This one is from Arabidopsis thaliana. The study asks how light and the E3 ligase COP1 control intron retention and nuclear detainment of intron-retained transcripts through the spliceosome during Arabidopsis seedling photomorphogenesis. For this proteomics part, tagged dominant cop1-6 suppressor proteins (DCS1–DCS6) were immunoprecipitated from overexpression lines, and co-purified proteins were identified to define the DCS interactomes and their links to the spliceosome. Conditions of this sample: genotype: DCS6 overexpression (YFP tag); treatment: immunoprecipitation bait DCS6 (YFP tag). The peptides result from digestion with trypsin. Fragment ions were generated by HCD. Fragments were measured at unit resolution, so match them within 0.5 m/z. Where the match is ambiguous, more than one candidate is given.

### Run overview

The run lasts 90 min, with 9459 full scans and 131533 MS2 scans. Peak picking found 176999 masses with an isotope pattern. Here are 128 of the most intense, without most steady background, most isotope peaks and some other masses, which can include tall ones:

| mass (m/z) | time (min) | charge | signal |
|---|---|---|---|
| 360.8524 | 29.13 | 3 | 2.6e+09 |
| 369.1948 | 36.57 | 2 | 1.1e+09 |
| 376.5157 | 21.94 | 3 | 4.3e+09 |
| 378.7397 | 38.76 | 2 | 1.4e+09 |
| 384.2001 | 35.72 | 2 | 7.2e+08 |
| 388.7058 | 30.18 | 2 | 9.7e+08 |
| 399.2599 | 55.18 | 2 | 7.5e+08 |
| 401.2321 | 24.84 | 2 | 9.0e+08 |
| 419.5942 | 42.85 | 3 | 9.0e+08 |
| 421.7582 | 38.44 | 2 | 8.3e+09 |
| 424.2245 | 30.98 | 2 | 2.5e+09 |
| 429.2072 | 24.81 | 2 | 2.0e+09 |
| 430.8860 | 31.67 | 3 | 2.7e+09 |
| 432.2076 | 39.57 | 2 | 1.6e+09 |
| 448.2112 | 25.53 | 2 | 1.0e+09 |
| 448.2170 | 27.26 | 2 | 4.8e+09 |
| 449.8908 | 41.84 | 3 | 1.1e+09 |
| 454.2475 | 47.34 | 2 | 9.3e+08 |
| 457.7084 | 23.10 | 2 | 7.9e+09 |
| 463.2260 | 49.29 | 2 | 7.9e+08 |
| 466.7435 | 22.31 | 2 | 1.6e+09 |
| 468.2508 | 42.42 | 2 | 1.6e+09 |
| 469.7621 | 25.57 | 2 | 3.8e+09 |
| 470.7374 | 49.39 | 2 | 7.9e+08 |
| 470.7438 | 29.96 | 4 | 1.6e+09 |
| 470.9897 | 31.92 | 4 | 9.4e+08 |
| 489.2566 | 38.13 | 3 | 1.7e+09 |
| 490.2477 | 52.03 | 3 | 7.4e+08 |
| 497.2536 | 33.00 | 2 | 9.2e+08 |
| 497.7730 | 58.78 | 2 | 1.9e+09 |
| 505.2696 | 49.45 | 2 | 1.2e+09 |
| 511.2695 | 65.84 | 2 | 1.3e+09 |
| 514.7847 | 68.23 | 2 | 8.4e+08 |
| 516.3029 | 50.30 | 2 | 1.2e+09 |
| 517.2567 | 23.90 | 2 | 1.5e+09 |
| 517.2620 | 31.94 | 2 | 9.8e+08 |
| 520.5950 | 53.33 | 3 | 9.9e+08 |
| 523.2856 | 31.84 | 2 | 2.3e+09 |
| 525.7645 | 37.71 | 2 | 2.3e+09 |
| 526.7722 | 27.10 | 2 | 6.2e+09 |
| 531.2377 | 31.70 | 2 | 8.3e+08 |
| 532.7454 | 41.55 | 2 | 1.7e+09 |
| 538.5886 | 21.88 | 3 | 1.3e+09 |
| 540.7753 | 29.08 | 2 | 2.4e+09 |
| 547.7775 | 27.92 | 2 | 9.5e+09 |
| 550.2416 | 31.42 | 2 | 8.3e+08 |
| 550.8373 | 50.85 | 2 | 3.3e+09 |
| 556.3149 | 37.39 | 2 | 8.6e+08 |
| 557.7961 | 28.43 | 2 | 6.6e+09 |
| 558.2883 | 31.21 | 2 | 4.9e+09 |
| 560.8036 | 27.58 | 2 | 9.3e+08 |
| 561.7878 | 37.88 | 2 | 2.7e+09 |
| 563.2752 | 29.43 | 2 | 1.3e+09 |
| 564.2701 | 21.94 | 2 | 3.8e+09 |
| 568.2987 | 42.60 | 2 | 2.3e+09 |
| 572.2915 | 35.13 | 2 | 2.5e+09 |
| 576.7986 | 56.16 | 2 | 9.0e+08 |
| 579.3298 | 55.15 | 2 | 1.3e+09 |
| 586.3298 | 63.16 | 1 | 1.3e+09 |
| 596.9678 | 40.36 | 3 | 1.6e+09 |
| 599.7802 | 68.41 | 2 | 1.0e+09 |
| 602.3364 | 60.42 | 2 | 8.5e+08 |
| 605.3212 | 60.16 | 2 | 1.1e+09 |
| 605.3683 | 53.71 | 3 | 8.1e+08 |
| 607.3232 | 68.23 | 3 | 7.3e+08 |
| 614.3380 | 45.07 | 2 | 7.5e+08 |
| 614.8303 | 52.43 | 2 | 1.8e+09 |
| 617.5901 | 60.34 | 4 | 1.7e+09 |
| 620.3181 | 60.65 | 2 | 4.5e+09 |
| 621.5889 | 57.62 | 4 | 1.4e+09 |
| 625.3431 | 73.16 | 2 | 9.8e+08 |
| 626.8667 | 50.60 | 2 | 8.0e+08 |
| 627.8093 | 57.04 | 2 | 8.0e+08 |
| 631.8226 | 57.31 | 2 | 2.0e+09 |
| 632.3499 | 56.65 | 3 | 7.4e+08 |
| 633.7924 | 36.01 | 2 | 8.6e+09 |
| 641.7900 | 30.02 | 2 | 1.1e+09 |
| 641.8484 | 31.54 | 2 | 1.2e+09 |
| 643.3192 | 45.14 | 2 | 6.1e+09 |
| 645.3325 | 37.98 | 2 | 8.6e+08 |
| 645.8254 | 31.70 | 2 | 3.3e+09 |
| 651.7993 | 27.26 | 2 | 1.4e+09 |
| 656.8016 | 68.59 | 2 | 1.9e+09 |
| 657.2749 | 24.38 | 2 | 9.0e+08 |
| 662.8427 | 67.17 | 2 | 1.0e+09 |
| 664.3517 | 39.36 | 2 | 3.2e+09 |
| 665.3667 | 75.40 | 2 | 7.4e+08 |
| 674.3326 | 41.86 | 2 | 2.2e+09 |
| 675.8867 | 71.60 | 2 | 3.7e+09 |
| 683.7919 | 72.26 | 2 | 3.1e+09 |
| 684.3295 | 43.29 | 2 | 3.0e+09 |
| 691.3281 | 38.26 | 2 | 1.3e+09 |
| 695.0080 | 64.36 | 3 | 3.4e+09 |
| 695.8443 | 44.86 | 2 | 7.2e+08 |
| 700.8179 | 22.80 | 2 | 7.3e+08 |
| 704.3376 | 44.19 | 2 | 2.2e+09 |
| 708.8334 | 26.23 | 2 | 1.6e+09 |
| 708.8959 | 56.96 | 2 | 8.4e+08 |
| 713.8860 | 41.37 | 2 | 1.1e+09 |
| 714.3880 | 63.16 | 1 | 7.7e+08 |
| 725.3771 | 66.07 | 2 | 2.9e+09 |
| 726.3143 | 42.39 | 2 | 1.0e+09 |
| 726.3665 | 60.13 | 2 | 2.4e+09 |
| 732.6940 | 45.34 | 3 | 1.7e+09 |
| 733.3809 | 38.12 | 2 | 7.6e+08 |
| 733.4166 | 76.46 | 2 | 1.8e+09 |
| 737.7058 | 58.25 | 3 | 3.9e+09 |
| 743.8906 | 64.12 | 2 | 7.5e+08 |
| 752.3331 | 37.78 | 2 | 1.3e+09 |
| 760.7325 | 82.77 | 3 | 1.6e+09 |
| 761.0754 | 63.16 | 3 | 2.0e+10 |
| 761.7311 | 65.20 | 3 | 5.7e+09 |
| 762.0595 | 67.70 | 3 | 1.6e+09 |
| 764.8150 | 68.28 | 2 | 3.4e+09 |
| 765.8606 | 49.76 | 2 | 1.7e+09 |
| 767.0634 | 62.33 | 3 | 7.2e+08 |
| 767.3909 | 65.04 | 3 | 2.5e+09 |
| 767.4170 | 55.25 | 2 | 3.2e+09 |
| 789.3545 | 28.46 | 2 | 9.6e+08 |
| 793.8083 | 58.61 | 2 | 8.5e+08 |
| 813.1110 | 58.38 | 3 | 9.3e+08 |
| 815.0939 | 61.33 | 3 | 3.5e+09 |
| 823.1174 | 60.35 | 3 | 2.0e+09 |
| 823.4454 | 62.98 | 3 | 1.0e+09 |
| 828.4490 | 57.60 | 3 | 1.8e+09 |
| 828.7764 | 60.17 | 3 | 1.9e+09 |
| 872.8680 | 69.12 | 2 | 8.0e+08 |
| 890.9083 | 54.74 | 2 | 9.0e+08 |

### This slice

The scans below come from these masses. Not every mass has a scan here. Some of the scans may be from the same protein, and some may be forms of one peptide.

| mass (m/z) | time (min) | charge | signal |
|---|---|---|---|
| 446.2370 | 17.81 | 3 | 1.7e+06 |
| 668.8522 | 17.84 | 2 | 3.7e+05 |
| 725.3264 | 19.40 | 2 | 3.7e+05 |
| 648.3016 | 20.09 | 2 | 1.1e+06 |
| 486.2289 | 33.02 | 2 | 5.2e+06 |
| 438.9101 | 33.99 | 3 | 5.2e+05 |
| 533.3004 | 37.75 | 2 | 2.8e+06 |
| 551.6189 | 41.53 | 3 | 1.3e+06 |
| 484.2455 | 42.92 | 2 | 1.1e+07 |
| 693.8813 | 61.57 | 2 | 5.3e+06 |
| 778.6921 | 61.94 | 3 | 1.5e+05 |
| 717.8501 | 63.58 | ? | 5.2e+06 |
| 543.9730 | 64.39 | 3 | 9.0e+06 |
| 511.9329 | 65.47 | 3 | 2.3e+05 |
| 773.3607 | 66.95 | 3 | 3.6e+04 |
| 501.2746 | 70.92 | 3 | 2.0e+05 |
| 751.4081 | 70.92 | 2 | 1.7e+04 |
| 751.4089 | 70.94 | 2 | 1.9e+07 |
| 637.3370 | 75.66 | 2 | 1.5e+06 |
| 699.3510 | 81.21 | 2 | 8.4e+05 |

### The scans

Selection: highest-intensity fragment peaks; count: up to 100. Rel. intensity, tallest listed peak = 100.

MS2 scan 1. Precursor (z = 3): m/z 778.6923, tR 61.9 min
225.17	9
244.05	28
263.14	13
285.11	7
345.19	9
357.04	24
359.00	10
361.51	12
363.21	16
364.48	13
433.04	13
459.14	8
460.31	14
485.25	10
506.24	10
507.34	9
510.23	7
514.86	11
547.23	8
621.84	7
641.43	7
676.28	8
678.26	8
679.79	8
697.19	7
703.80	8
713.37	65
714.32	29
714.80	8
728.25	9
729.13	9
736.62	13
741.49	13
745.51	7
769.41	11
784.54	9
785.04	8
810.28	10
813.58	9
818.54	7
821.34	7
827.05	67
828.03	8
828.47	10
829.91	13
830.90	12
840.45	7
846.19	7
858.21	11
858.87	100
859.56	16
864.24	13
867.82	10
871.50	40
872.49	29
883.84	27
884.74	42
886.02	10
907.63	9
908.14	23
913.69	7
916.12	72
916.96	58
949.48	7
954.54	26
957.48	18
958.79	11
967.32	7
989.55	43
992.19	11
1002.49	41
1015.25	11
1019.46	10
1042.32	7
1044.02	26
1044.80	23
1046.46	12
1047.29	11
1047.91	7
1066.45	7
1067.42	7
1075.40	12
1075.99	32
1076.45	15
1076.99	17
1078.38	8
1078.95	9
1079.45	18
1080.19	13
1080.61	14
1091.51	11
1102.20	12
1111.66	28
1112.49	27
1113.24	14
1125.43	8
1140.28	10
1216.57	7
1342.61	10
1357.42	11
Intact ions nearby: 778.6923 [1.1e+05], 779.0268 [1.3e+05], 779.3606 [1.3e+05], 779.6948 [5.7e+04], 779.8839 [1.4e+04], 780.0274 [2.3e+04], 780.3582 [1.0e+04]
Peptide: IAGDFDGGMLDSHM[Oxidation]SAPVGVWR
Probability: 80%
Runners-up: IAGDFDGGM[Oxidation]LDSHMSAPVGVWR [15%]
The doubt is over which residue is modified.
Fragment annotation (first sequence): y3+ (460.31), y11++ (621.84), b7+ (676.28), y12++ (679.79), y6+ (713.37), y6+ isotope (714.32), y7+ (784.54), y15++ (829.91), b9-H2O+ (846.19), y16++ (858.87), b9+ (864.24), y8+ (871.50), y17++ (916.12), a10+ (949.48), y18++ (989.55), y20-H2O++ (1066.45), y20++ (1075.40), y12+ (1357.42)

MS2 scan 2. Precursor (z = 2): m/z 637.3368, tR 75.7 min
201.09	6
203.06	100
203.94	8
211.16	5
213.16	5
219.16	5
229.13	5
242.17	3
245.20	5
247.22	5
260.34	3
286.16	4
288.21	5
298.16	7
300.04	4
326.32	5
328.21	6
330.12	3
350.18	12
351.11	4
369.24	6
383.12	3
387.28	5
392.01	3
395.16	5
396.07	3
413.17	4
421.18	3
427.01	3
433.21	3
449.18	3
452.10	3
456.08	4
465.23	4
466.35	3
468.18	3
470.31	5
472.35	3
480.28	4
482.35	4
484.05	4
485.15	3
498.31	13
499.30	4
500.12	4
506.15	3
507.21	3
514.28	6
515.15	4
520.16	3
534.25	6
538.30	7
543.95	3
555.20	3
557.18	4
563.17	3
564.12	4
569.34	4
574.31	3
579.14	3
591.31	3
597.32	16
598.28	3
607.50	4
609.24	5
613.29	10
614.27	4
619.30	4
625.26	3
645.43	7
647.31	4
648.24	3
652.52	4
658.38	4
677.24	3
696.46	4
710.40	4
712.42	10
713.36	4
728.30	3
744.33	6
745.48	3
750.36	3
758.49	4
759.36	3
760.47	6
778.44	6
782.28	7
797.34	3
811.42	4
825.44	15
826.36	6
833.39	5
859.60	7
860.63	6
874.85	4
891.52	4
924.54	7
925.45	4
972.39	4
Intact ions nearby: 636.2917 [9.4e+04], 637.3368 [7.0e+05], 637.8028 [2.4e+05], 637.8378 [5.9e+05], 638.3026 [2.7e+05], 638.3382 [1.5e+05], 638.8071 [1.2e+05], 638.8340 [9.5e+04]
Peptide: LVDPLSAEVFPS
Probability: 99%
Fragment annotation: y2+ (203.06), b2+ (213.16), b3+ (328.21), y3+ (350.18), y3+ isotope (351.11), y4+ (449.18), b5+ (538.30), a6+ (597.32), b7+ (696.46), b8+ (825.44), b8+ isotope (826.36), b9+ (924.54), b9+ isotope (925.45)

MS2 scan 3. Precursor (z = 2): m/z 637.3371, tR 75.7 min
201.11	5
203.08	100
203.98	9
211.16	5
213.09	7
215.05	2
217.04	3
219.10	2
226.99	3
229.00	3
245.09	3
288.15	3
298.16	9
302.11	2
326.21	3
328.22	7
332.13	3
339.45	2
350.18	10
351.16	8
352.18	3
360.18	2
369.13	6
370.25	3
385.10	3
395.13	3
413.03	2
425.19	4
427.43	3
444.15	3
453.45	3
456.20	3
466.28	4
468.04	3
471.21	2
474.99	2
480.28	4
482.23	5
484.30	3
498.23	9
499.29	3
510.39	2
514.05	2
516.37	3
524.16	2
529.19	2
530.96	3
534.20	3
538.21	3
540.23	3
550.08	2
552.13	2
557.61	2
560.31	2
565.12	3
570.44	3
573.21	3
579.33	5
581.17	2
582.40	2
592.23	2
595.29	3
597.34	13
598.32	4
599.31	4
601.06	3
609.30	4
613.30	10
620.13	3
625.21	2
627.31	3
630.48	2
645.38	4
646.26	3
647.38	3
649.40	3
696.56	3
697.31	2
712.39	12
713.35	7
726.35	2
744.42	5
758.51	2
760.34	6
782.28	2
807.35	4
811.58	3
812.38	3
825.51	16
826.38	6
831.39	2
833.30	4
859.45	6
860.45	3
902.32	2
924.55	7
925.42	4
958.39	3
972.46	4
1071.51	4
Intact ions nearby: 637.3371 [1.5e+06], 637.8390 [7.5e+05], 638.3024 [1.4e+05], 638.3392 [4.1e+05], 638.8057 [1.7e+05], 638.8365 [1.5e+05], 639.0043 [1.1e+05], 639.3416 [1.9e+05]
Same precursor as scan 2 and at about the same time. Shared peaks include scan 2's b2+, b3+, b8+, b9+, y2+ and y3+.
Peptide: LVDPLSAEVFPS
Probability: 99%
Fragment annotation: y2+ (203.08), b2+ (213.09), b3+ (328.22), y3-H2O+ (332.13), y3+ (350.18), b4+ (425.19), y5-H2O+ (560.31), a6+ (597.34), y6+ (649.40), b8+ (825.51), b8+ isotope (826.38), b9+ (924.55), b9+ isotope (925.42), b10+ (1071.51)

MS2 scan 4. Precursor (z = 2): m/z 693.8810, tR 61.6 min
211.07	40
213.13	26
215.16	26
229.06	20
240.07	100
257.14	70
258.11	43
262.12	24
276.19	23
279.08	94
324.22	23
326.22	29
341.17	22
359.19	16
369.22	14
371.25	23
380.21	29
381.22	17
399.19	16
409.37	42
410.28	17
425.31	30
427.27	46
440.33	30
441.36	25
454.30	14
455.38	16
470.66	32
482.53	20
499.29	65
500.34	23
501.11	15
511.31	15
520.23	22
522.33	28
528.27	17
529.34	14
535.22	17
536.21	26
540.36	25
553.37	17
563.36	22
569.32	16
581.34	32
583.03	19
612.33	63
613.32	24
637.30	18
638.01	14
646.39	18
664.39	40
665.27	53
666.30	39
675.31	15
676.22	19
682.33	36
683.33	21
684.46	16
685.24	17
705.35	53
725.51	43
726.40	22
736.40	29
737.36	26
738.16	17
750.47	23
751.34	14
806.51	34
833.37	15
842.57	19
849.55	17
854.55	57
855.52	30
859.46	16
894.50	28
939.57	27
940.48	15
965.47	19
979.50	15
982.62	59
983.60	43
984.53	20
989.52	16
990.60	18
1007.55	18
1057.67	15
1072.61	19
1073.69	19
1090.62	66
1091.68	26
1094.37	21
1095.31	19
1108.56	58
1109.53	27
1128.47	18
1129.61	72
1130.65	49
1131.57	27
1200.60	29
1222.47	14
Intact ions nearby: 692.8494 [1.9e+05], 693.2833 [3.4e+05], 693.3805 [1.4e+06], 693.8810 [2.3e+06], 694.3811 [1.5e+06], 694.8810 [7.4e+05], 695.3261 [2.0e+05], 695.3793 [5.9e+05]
Peptide: EKPLLTPDITIM[Oxidation]
Probability: 99%
Fragment annotation: b2-H2O+ (240.07), y2+ (279.08), y3+ (380.21), a4+ (440.33), a5+ (553.37), b5-H2O+ (563.36), b5+ (581.34), b6-H2O+ (664.39), b6+ (682.33), b6+ isotope (683.33), y6+ (705.35), y7+ (806.51), b8+ (894.50), b9-H2O+ (989.52), b9+ (1007.55), b10-H2O+ (1090.62), b10-H2O+ isotope (1091.68), b10+ (1108.56), b10+ isotope (1109.53), y10+ (1129.61), y10+ isotope (1130.65)

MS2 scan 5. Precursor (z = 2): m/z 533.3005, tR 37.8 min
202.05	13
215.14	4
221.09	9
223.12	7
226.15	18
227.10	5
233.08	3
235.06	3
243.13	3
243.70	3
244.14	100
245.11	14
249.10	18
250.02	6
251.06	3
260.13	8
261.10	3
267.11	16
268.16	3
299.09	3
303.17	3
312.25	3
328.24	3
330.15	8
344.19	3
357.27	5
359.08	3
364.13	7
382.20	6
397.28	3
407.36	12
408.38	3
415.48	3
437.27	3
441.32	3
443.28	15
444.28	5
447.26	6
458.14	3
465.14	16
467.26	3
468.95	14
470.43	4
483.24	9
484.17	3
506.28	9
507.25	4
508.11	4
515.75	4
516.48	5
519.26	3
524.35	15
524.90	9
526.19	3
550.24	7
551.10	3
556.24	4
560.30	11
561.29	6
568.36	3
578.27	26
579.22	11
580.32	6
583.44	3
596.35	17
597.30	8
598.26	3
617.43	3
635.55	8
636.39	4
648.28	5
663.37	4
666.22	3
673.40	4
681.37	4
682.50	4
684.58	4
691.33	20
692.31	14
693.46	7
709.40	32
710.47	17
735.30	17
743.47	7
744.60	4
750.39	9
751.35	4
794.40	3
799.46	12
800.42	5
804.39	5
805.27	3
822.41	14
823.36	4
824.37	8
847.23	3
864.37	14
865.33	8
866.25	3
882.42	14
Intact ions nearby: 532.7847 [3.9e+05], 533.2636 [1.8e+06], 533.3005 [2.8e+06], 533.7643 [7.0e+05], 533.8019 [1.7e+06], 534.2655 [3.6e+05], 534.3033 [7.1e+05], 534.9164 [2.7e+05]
Peptide: EHDTILIPK
Probability: 99%
Fragment annotation: y2-H2O+ (226.15), y2+ (244.14), b2-H2O+ (249.10), b2+ (267.11), y3+ (357.27), b3-H2O+ (364.13), b3+ (382.20), b4-H2O+ (465.14), y8++ (468.95), b4+ (483.24), b4+ isotope (484.17), precursor-H2O++ (524.35), b5-H2O+ (578.27), b5-H2O+ isotope (579.22), y5+ (583.44), b5+ (596.35), b5+ isotope (597.30), b6-H2O+ (691.33), b6+ (709.40), b6+ isotope (710.47), y7+ (799.46), y7+ isotope (800.42), b7-H2O+ (804.39), b7-H2O+ isotope (805.27), b7+ (822.41), b7+ isotope (823.36)

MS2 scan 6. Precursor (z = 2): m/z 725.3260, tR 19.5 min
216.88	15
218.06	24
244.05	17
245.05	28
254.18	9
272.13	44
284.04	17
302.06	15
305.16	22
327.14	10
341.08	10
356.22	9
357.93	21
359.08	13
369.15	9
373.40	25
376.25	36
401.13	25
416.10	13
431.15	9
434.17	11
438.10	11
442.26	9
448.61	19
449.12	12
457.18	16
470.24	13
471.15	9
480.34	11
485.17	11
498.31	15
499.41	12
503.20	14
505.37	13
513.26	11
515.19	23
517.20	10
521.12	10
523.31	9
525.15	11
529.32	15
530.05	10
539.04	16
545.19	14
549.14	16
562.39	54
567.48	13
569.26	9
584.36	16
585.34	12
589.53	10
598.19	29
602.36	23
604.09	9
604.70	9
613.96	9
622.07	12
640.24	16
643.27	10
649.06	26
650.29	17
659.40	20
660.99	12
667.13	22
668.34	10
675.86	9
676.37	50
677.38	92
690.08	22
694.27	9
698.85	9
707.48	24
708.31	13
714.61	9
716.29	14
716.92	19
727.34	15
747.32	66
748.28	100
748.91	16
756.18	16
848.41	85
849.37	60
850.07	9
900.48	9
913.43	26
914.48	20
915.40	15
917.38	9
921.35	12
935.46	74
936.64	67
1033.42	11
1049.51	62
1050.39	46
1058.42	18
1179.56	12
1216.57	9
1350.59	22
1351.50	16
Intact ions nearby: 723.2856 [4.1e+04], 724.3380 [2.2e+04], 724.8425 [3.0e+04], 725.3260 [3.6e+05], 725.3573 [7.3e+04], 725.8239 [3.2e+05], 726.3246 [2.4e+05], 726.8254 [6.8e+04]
Peptide: VGDENSTANGEASAK
Probability: 99%
Fragment annotation: y2+ (218.06), a3+ (244.05), b3-H2O+ (254.18), b3+ (272.13), y3+ (305.16), y4+ (376.25), b4+ (401.13), y5+ (505.37), b5+ (515.19), y6+ (562.39), b6+ (602.36), y14++ (675.86), y7+ (676.37), precursor-H2O++ (716.29), y8+ (747.32), y9+ (848.41), y9+ isotope (849.37), y10+ (935.46), y11+ (1049.51), y11+ isotope (1050.39), y14+ (1350.59), y14+ isotope (1351.50)

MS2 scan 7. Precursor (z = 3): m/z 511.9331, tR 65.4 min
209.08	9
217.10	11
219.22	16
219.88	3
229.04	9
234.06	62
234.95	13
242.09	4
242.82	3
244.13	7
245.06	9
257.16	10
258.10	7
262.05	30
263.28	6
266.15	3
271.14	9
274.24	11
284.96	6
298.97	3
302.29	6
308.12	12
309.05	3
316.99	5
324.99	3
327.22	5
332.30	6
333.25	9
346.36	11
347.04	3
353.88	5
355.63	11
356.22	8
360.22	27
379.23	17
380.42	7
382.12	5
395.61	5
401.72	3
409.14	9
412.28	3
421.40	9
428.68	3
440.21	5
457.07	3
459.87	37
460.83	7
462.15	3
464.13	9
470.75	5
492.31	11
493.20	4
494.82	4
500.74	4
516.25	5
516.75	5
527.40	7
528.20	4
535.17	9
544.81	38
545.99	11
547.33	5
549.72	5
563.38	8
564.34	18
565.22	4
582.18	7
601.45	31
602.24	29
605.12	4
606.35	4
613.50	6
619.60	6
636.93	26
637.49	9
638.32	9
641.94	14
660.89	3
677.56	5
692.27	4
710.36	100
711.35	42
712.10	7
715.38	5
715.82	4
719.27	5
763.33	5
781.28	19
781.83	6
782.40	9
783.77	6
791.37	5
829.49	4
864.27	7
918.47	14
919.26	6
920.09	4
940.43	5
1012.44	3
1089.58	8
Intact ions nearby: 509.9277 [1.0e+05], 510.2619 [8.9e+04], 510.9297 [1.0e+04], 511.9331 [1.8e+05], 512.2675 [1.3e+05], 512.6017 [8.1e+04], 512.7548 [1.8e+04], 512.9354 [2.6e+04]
Peptide: NFALGLHAPGFFDK
Probability: 99%
Fragment annotation: a2+ (234.06), b2-NH3+ or y2-NH3+ (245.06), y2+ or b2+ (262.05), y6++ (355.63), y3+ (409.14), y8++ (459.87), y9++ (516.25), y10++ (544.81), b11++ (563.38), y11++ (601.45), y12++ or b12++ (636.93), y6-H2O+ (692.27), y6+ or y13++ (710.36), y7+ (781.28), y8+ (918.47)

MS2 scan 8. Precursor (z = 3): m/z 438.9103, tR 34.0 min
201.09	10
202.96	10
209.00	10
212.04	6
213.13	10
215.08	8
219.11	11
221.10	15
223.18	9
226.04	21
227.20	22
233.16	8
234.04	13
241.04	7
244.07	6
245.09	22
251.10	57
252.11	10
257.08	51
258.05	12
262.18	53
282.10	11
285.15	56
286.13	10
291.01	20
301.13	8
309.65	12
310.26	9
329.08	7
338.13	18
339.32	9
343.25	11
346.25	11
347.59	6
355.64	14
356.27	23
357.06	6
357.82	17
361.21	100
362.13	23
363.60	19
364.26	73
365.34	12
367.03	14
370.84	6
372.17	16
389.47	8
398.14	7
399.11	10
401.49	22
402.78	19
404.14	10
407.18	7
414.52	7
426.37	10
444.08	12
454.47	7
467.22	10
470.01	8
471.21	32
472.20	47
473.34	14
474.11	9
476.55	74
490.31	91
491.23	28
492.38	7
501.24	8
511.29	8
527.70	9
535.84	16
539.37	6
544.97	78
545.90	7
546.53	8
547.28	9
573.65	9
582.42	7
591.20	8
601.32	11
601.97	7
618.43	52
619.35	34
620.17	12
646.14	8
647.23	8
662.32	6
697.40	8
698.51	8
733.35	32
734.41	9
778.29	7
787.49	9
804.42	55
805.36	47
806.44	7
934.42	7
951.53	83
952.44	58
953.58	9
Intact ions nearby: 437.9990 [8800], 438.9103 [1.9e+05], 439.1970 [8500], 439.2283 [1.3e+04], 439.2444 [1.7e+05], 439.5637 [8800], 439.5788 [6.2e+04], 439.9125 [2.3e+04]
Peptide: LLHFADKEVSR
Probability: 99%
Fragment annotation: b2+ (227.20), y2-H2O+ (244.07), y2+ (262.18), y5++ (309.65), y3-H2O+ (343.25), b3-H2O+ (346.25), y3+ (361.21), y3+ isotope (362.13), b3+ (364.26), b3+ isotope (365.34), y7++ (402.78), y8++ (476.55), y4+ (490.31), y4+ isotope (491.23), b4+ (511.29), y9++ (544.97), b5+ (582.42), y10++ or y5-NH3+ (601.32), y5+ (618.43), b6+ (697.40), y6+ (733.35), y6+ isotope (734.41), y7+ (804.42), y8+ (951.53), y8+ isotope (952.44)

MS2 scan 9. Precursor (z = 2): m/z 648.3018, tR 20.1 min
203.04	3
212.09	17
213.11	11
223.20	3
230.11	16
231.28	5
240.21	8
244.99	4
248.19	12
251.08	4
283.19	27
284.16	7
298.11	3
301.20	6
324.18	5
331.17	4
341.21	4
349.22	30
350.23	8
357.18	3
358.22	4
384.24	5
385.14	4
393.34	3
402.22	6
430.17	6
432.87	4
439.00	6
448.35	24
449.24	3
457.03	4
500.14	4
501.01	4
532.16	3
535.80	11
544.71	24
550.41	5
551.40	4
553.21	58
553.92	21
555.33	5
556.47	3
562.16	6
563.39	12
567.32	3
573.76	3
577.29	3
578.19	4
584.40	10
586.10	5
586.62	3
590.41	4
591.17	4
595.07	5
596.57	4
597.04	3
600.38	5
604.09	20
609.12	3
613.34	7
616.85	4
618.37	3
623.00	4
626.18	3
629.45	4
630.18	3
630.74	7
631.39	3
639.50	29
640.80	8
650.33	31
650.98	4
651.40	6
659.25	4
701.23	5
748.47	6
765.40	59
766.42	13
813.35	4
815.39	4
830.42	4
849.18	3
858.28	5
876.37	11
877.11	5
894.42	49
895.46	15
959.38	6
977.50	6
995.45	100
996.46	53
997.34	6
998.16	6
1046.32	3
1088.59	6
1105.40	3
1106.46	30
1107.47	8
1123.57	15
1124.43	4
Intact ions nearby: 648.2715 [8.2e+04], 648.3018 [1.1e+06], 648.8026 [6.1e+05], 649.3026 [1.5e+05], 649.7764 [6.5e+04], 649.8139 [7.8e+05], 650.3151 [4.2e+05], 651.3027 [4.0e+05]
Peptide: ATQTEDSDVTTK
Probability: 99%
Fragment annotation: y2-H2O+ (230.11), y2+ (248.19), b3-H2O+ (283.19), b3+ (301.20), y3+ (349.22), y3+ isotope (350.23), b4-H2O+ (384.24), b4+ (402.22), y4+ (448.35), y4+ isotope (449.24), y5+ (563.39), precursor-H2O++ (639.50), y6+ (650.33), y7+ (765.40), y7+ isotope (766.42), b8-H2O+ (830.42), y8-H2O+ (876.37), y8+ (894.42), y8+ isotope (895.46), y9-H2O+ (977.50), y9+ (995.45), y9+ isotope (996.46), y10-NH3+ (1106.46), y10-NH3+ isotope (1107.47), y10+ (1123.57), y10+ isotope (1124.43)

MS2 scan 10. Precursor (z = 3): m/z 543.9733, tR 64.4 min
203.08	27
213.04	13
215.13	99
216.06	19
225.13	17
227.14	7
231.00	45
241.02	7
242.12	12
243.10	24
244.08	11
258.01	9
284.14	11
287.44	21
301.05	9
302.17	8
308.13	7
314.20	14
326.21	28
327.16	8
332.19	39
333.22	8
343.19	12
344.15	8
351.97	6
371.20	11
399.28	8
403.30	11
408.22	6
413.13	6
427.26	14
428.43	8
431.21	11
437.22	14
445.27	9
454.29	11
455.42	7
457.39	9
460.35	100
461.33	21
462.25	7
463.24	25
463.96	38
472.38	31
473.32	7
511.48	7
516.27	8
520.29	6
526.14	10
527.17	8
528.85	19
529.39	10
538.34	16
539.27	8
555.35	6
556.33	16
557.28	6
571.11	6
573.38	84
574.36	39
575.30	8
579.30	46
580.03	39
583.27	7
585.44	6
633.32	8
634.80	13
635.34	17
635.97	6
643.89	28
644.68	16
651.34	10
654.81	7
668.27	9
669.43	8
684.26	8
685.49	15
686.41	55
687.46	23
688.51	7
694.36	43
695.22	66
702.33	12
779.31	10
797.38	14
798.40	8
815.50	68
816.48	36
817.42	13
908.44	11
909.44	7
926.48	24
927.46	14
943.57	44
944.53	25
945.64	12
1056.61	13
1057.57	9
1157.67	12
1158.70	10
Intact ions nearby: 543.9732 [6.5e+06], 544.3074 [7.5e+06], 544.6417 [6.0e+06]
Peptide: ELTETLQEIIGAGKK
Probability: 99%
Fragment annotation: a2+ (215.13), b2-H2O+ (225.13), y5++ (231.00), b2+ (243.10), y3-H2O+ (314.20), b3-H2O+ (326.21), y3+ (332.19), y4+ (403.30), y5+ (460.35), y5+ isotope (461.33), y9++ (472.38), y10++ (528.85), precursor-H2O+++ (538.34), y6-H2O+ (555.35), b5-H2O+ or y6-NH3+ (556.33), y6+ (573.38), y11++ (579.30), y12++ (643.89), y7+ (686.41), y13++ (694.36), y8+ or b7+ (815.50), b8-H2O+ or y9-NH3+ (926.48), y9+ (943.57), y10+ (1056.61), y11+ (1157.67), y11+ isotope (1158.70)

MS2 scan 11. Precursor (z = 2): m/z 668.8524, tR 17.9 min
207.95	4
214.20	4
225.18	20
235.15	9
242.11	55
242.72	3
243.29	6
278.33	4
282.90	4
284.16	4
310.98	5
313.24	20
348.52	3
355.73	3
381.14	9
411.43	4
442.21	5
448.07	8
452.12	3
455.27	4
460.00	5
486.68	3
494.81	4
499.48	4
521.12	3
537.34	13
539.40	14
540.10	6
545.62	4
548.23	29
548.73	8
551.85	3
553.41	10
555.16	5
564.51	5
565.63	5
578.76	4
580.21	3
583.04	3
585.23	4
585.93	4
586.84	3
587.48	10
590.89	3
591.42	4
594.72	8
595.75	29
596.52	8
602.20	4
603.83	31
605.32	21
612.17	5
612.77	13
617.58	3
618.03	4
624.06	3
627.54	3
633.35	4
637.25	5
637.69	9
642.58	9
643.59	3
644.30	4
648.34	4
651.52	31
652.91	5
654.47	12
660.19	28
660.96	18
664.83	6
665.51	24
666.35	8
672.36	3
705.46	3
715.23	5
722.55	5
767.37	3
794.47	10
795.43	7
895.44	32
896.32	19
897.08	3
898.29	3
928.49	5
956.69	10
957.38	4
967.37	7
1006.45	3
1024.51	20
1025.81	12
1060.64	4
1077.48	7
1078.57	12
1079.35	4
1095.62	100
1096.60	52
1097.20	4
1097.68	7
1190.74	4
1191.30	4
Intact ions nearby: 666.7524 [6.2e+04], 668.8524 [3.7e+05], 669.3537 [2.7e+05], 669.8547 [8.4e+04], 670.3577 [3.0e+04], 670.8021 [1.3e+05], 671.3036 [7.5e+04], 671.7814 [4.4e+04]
Peptide: LQAETEQRPHK
Probability: 99%
Fragment annotation: a2+ (214.20), b2-NH3+ (225.18), b2+ (242.11), y2+ (284.16), b3+ (313.24), y3+ (381.14), b4+ (442.21), y4+ (537.34), y9-H2O++ (539.40), y9++ (548.23), b6-H2O+ (654.47), precursor-H2O++ (660.19), y5+ (665.51), y5+ isotope (666.35), b6+ (672.36), y6+ (794.47), y6+ isotope (795.43), y7+ (895.44), y7+ isotope (896.32), b8+ (956.69), y8-H2O+ (1006.45), y8+ (1024.51), y9-NH3+ (1078.57), y9+ (1095.62), y9+ isotope (1096.60), b10+ (1190.74)

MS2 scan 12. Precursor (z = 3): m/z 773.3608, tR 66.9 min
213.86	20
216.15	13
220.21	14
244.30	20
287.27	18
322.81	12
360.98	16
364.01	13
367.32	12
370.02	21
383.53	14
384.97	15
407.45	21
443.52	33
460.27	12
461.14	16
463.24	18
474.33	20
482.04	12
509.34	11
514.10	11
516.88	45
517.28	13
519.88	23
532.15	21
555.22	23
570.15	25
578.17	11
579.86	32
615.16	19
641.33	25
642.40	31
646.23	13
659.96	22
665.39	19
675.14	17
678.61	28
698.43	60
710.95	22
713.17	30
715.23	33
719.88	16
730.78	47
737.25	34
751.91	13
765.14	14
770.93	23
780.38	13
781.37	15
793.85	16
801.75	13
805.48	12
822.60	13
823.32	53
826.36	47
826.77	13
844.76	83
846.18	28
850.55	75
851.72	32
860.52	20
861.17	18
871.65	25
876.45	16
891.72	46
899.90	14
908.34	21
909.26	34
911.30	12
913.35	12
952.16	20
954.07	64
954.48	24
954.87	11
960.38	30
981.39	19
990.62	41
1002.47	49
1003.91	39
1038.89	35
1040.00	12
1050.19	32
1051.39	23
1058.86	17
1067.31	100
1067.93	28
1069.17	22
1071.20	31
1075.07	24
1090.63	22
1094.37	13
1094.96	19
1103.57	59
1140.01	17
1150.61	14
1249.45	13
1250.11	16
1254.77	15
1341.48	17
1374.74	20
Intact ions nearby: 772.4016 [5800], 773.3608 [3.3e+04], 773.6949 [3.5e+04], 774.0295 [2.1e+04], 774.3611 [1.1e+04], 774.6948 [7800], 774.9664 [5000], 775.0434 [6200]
Peptide: IAGDFDGGMLDSHMSAPVGVWR
Probability: 99%
Fragment annotation: y3+ (460.27), y4+ (517.28), b8-H2O+ or b14-H2O++ (715.23), y16++ (850.55), y8+ (871.65), y18++ (981.39), y9+ (1002.47), y19++ (1038.89), y20++ (1067.31), y12+ (1341.48)

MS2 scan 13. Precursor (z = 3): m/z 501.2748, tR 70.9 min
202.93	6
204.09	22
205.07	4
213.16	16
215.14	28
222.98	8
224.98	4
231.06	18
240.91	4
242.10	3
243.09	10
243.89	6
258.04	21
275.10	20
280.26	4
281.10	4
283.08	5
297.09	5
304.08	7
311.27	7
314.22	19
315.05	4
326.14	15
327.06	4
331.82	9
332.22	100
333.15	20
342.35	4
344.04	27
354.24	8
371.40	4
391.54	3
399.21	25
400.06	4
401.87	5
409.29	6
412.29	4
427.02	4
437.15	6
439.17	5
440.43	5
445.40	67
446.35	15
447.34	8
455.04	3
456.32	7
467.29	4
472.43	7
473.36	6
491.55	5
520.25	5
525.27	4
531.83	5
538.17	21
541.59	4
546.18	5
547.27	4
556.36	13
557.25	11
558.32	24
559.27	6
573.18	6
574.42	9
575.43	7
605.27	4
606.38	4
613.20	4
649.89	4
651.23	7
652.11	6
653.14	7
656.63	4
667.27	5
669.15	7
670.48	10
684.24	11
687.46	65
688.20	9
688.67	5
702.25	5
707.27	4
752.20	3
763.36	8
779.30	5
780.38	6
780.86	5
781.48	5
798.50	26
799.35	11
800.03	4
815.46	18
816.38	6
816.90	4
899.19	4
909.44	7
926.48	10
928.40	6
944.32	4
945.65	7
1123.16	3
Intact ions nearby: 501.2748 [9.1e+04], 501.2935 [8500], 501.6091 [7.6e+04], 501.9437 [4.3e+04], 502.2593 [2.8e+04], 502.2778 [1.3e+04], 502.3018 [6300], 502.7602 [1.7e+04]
Against scan 10, this peptide measures about 128.10 Da lighter. Shared peaks include scan 10's b2+. Shifted by that mass: that scan's y3+ to 204.09 (y2+ here), y4+ to 275.10 (y3+ here), y5+ to 332.22 (y4+ here), y6+ to 445.40 (y5+ here), y7+ to 558.32 (y6+ here).
Peptide: ELTETLQEIIGAGK
Probability: 99%
Fragment annotation: y2+ (204.09), a2+ (215.14), b2+ (243.09), y3+ (275.10), y4-H2O+ (314.22), b3-H2O+ (326.14), y4+ (332.22), b3+ or y7++ (344.04), b7-H2O++ or y8-H2O++ (399.21), y5+ (445.40), y5+ isotope (446.35), b5-H2O+ (556.36), y6+ (558.32), y6+ isotope (559.27), b5+ (574.42), y7+ or b6+ (687.46), y8+ or b7+ (815.46), b8-H2O+ (926.48), b8+ (944.32)

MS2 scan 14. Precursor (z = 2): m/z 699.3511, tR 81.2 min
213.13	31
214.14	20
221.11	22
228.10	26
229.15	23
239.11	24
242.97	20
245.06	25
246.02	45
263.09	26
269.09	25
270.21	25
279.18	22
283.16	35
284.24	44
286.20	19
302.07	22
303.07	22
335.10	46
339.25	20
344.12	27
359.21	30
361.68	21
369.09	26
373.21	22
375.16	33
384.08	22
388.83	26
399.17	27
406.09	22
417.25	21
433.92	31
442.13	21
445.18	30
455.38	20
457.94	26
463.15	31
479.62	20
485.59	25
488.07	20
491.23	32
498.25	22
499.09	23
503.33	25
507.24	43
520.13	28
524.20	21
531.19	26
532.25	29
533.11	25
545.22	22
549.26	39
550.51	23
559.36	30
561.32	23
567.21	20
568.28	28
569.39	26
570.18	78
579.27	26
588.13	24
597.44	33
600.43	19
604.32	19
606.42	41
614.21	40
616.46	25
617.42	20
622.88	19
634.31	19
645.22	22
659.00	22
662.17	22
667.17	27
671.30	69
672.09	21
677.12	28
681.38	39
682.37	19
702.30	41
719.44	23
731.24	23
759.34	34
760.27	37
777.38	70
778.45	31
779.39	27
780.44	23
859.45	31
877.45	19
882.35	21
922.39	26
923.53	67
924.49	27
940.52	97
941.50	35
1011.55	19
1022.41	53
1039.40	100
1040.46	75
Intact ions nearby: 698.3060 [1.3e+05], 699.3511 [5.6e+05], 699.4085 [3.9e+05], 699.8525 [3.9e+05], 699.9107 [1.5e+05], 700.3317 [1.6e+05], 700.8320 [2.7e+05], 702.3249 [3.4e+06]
Peptide: YGNVDLDYVLGIG
Probability: 99%
Fragment annotation: b2+ (221.11), y3-H2O+ (228.10), y3+ (246.02), b3+ (335.10), y4+ (359.21), b4-NH3+ (417.25), b5-H2O+ (531.19), b5-NH3+ (532.25), b5+ (549.26), b6-NH3+ (645.22), b6+ (662.17), b7+ (777.38), b7+ isotope (778.45), b8-H2O+ (922.39), b8+ (940.52), b8+ isotope (941.50), b9+ (1039.40), b9+ isotope (1040.46)

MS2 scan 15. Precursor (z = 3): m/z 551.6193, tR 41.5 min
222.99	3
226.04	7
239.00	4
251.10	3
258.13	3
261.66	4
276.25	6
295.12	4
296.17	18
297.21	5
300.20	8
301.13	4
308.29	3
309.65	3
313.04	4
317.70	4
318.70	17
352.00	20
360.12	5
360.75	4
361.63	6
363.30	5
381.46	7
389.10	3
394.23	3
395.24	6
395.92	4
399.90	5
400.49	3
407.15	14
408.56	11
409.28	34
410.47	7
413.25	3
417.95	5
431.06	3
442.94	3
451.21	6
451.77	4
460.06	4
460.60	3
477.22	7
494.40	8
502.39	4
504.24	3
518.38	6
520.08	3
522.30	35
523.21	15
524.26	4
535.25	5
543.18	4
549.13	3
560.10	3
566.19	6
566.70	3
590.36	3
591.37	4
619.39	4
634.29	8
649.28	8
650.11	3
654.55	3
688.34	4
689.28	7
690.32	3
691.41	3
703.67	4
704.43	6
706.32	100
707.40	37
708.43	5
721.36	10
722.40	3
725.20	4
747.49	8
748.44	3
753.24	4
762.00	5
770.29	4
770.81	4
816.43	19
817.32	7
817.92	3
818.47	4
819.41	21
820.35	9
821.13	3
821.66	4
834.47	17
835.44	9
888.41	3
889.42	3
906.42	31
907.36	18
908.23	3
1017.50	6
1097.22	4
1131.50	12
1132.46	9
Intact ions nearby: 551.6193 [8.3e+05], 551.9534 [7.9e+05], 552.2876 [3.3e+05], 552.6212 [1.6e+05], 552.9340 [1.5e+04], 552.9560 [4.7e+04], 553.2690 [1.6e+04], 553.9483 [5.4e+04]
Peptide: LGTHLPQSLGNQMEK
Probability: 99%
Fragment annotation: y2-H2O+ (258.13), y2+ (276.25), y3+ (407.15), b4+ (409.28), b4+ isotope (410.47), b5-H2O+ (504.24), b5+ (522.30), b5+ isotope (523.21), y4+ (535.25), b6+ (619.39), y5+ (649.28), y5+ isotope (650.11), y6-H2O+ (688.34), y6+ (706.32), y6+ isotope (707.40), b7+ (747.49), b7+ isotope (748.44), b8-H2O+ (816.43), b8-H2O+ isotope (817.32), y7+ (819.41), y7+ isotope (820.35), b8+ (834.47), b8+ isotope (835.44), y8+ (906.42), y8+ isotope (907.36), y10+ (1131.50), y10+ isotope (1132.46)

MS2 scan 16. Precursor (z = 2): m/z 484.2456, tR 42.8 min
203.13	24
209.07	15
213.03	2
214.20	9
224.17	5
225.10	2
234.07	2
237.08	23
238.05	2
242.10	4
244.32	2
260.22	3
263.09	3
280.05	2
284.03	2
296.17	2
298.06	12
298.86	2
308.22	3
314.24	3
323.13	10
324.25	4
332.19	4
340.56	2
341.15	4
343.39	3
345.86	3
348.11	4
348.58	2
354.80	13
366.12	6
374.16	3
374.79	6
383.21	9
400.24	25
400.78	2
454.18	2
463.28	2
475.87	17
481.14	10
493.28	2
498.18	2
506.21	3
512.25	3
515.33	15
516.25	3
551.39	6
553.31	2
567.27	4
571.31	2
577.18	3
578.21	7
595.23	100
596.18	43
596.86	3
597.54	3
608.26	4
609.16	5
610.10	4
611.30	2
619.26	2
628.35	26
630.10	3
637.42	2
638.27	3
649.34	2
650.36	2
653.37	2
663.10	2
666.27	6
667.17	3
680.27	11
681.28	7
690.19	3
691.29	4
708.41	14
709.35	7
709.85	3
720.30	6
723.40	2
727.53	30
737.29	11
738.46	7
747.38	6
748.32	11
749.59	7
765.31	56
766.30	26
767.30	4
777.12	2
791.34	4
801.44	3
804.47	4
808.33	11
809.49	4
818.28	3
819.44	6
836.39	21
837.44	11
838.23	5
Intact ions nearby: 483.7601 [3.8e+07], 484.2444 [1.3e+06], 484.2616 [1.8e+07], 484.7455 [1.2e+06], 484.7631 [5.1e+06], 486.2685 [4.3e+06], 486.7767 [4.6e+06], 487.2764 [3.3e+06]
Peptide: HVEDNLGAL
Probability: 99%
Fragment annotation: y2+ (203.13), a2+ (209.07), b2+ (237.08), y3-H2O+ (242.10), y3+ (260.22), b3-H2O+ (348.11), b6++ (354.80), b3+ (366.12), b7++ (383.21), b4+ (481.14), b5-H2O+ (577.18), b5-NH3+ (578.21), b5+ (595.23), b5+ isotope (596.18), b6-NH3+ (691.29), b6+ (708.41), b6+ isotope (709.35), b7-H2O+ (747.38), b7-NH3+ (748.32), b7+ (765.31), b7+ isotope (766.30), b8-NH3+ (819.44), b8+ (836.39), b8+ isotope (837.44)

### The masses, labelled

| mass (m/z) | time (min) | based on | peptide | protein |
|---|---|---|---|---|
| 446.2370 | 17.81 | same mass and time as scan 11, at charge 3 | LQAETEQRPHK | SPP2 |
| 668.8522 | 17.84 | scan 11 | LQAETEQRPHK | SPP2 |
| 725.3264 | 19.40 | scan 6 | VGDENSTANGEASAK | Small-subunit processome Utp12 domain-containing protein (A0A654FBA3) |
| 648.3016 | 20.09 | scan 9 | ATQTEDSDVTTK | CobW C-terminal domain-containing protein (A0A654ESB2) |
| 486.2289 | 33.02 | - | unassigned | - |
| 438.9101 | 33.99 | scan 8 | LLHFADKEVSR | MED13 |
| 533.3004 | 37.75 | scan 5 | EHDTILIPK | Palmitoyl-protein thioesterase 1 (Q93Y57) |
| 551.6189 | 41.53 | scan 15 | LGTHLPQSLGNQMEK | MED13 |
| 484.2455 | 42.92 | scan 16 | HVEDNLGAL | PLR1 |
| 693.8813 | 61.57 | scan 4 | EKPLLTPDITIM[Oxidation] | SPP2 |
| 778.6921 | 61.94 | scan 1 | IAGDFDGGMLDSHM[Oxidation]SAPVGVWR (site uncertain) | MED13 |
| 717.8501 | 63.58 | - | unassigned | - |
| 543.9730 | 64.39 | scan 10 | ELTETLQEIIGAGKK | At5g13450 |
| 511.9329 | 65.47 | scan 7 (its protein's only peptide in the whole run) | NFALGLHAPGFFDK | Uncharacterized protein At3g21300 (Q8RXV6) (rests on one peptide) |
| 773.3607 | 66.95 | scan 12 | IAGDFDGGMLDSHMSAPVGVWR | MED13 |
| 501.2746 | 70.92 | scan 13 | ELTETLQEIIGAGK | At5g13450 |
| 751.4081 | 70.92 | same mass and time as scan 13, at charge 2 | ELTETLQEIIGAGK | At5g13450 |
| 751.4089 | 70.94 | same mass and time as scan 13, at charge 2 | ELTETLQEIIGAGK | At5g13450 |
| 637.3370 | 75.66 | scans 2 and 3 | LVDPLSAEVFPS | MED13 |
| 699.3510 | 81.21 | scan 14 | YGNVDLDYVLGIG | CobW C-terminal domain-containing protein (A0A654ESB2) |

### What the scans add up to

- Scans 1, 2, 3, 8, 12 and 15: 4 peptides of Mediator of RNA polymerase II transcription subunit 13 (MED13, F4I096). These scans cover residues 836-857, 970-981, 1172-1186 and 1904-1914 of its 1921 residues.
- Scans 4 and 11: 2 peptides of Probable sucrose-phosphatase 2 (SPP2, Q9SJ66). These scans cover residues 65-76 and 119-129 of its 422 residues.
- Scans 9 and 14: 2 peptides of CobW C-terminal domain-containing protein (At1g80480, A0A654ESB2). These scans cover residues 71-82 and 280-292 of its 444 residues.
- Scans 10 and 13: 2 peptides of ATP synthase subunit O, mitochondrial (At5g13450, Q96251). These scans cover residues 176-190 of its 238 residues.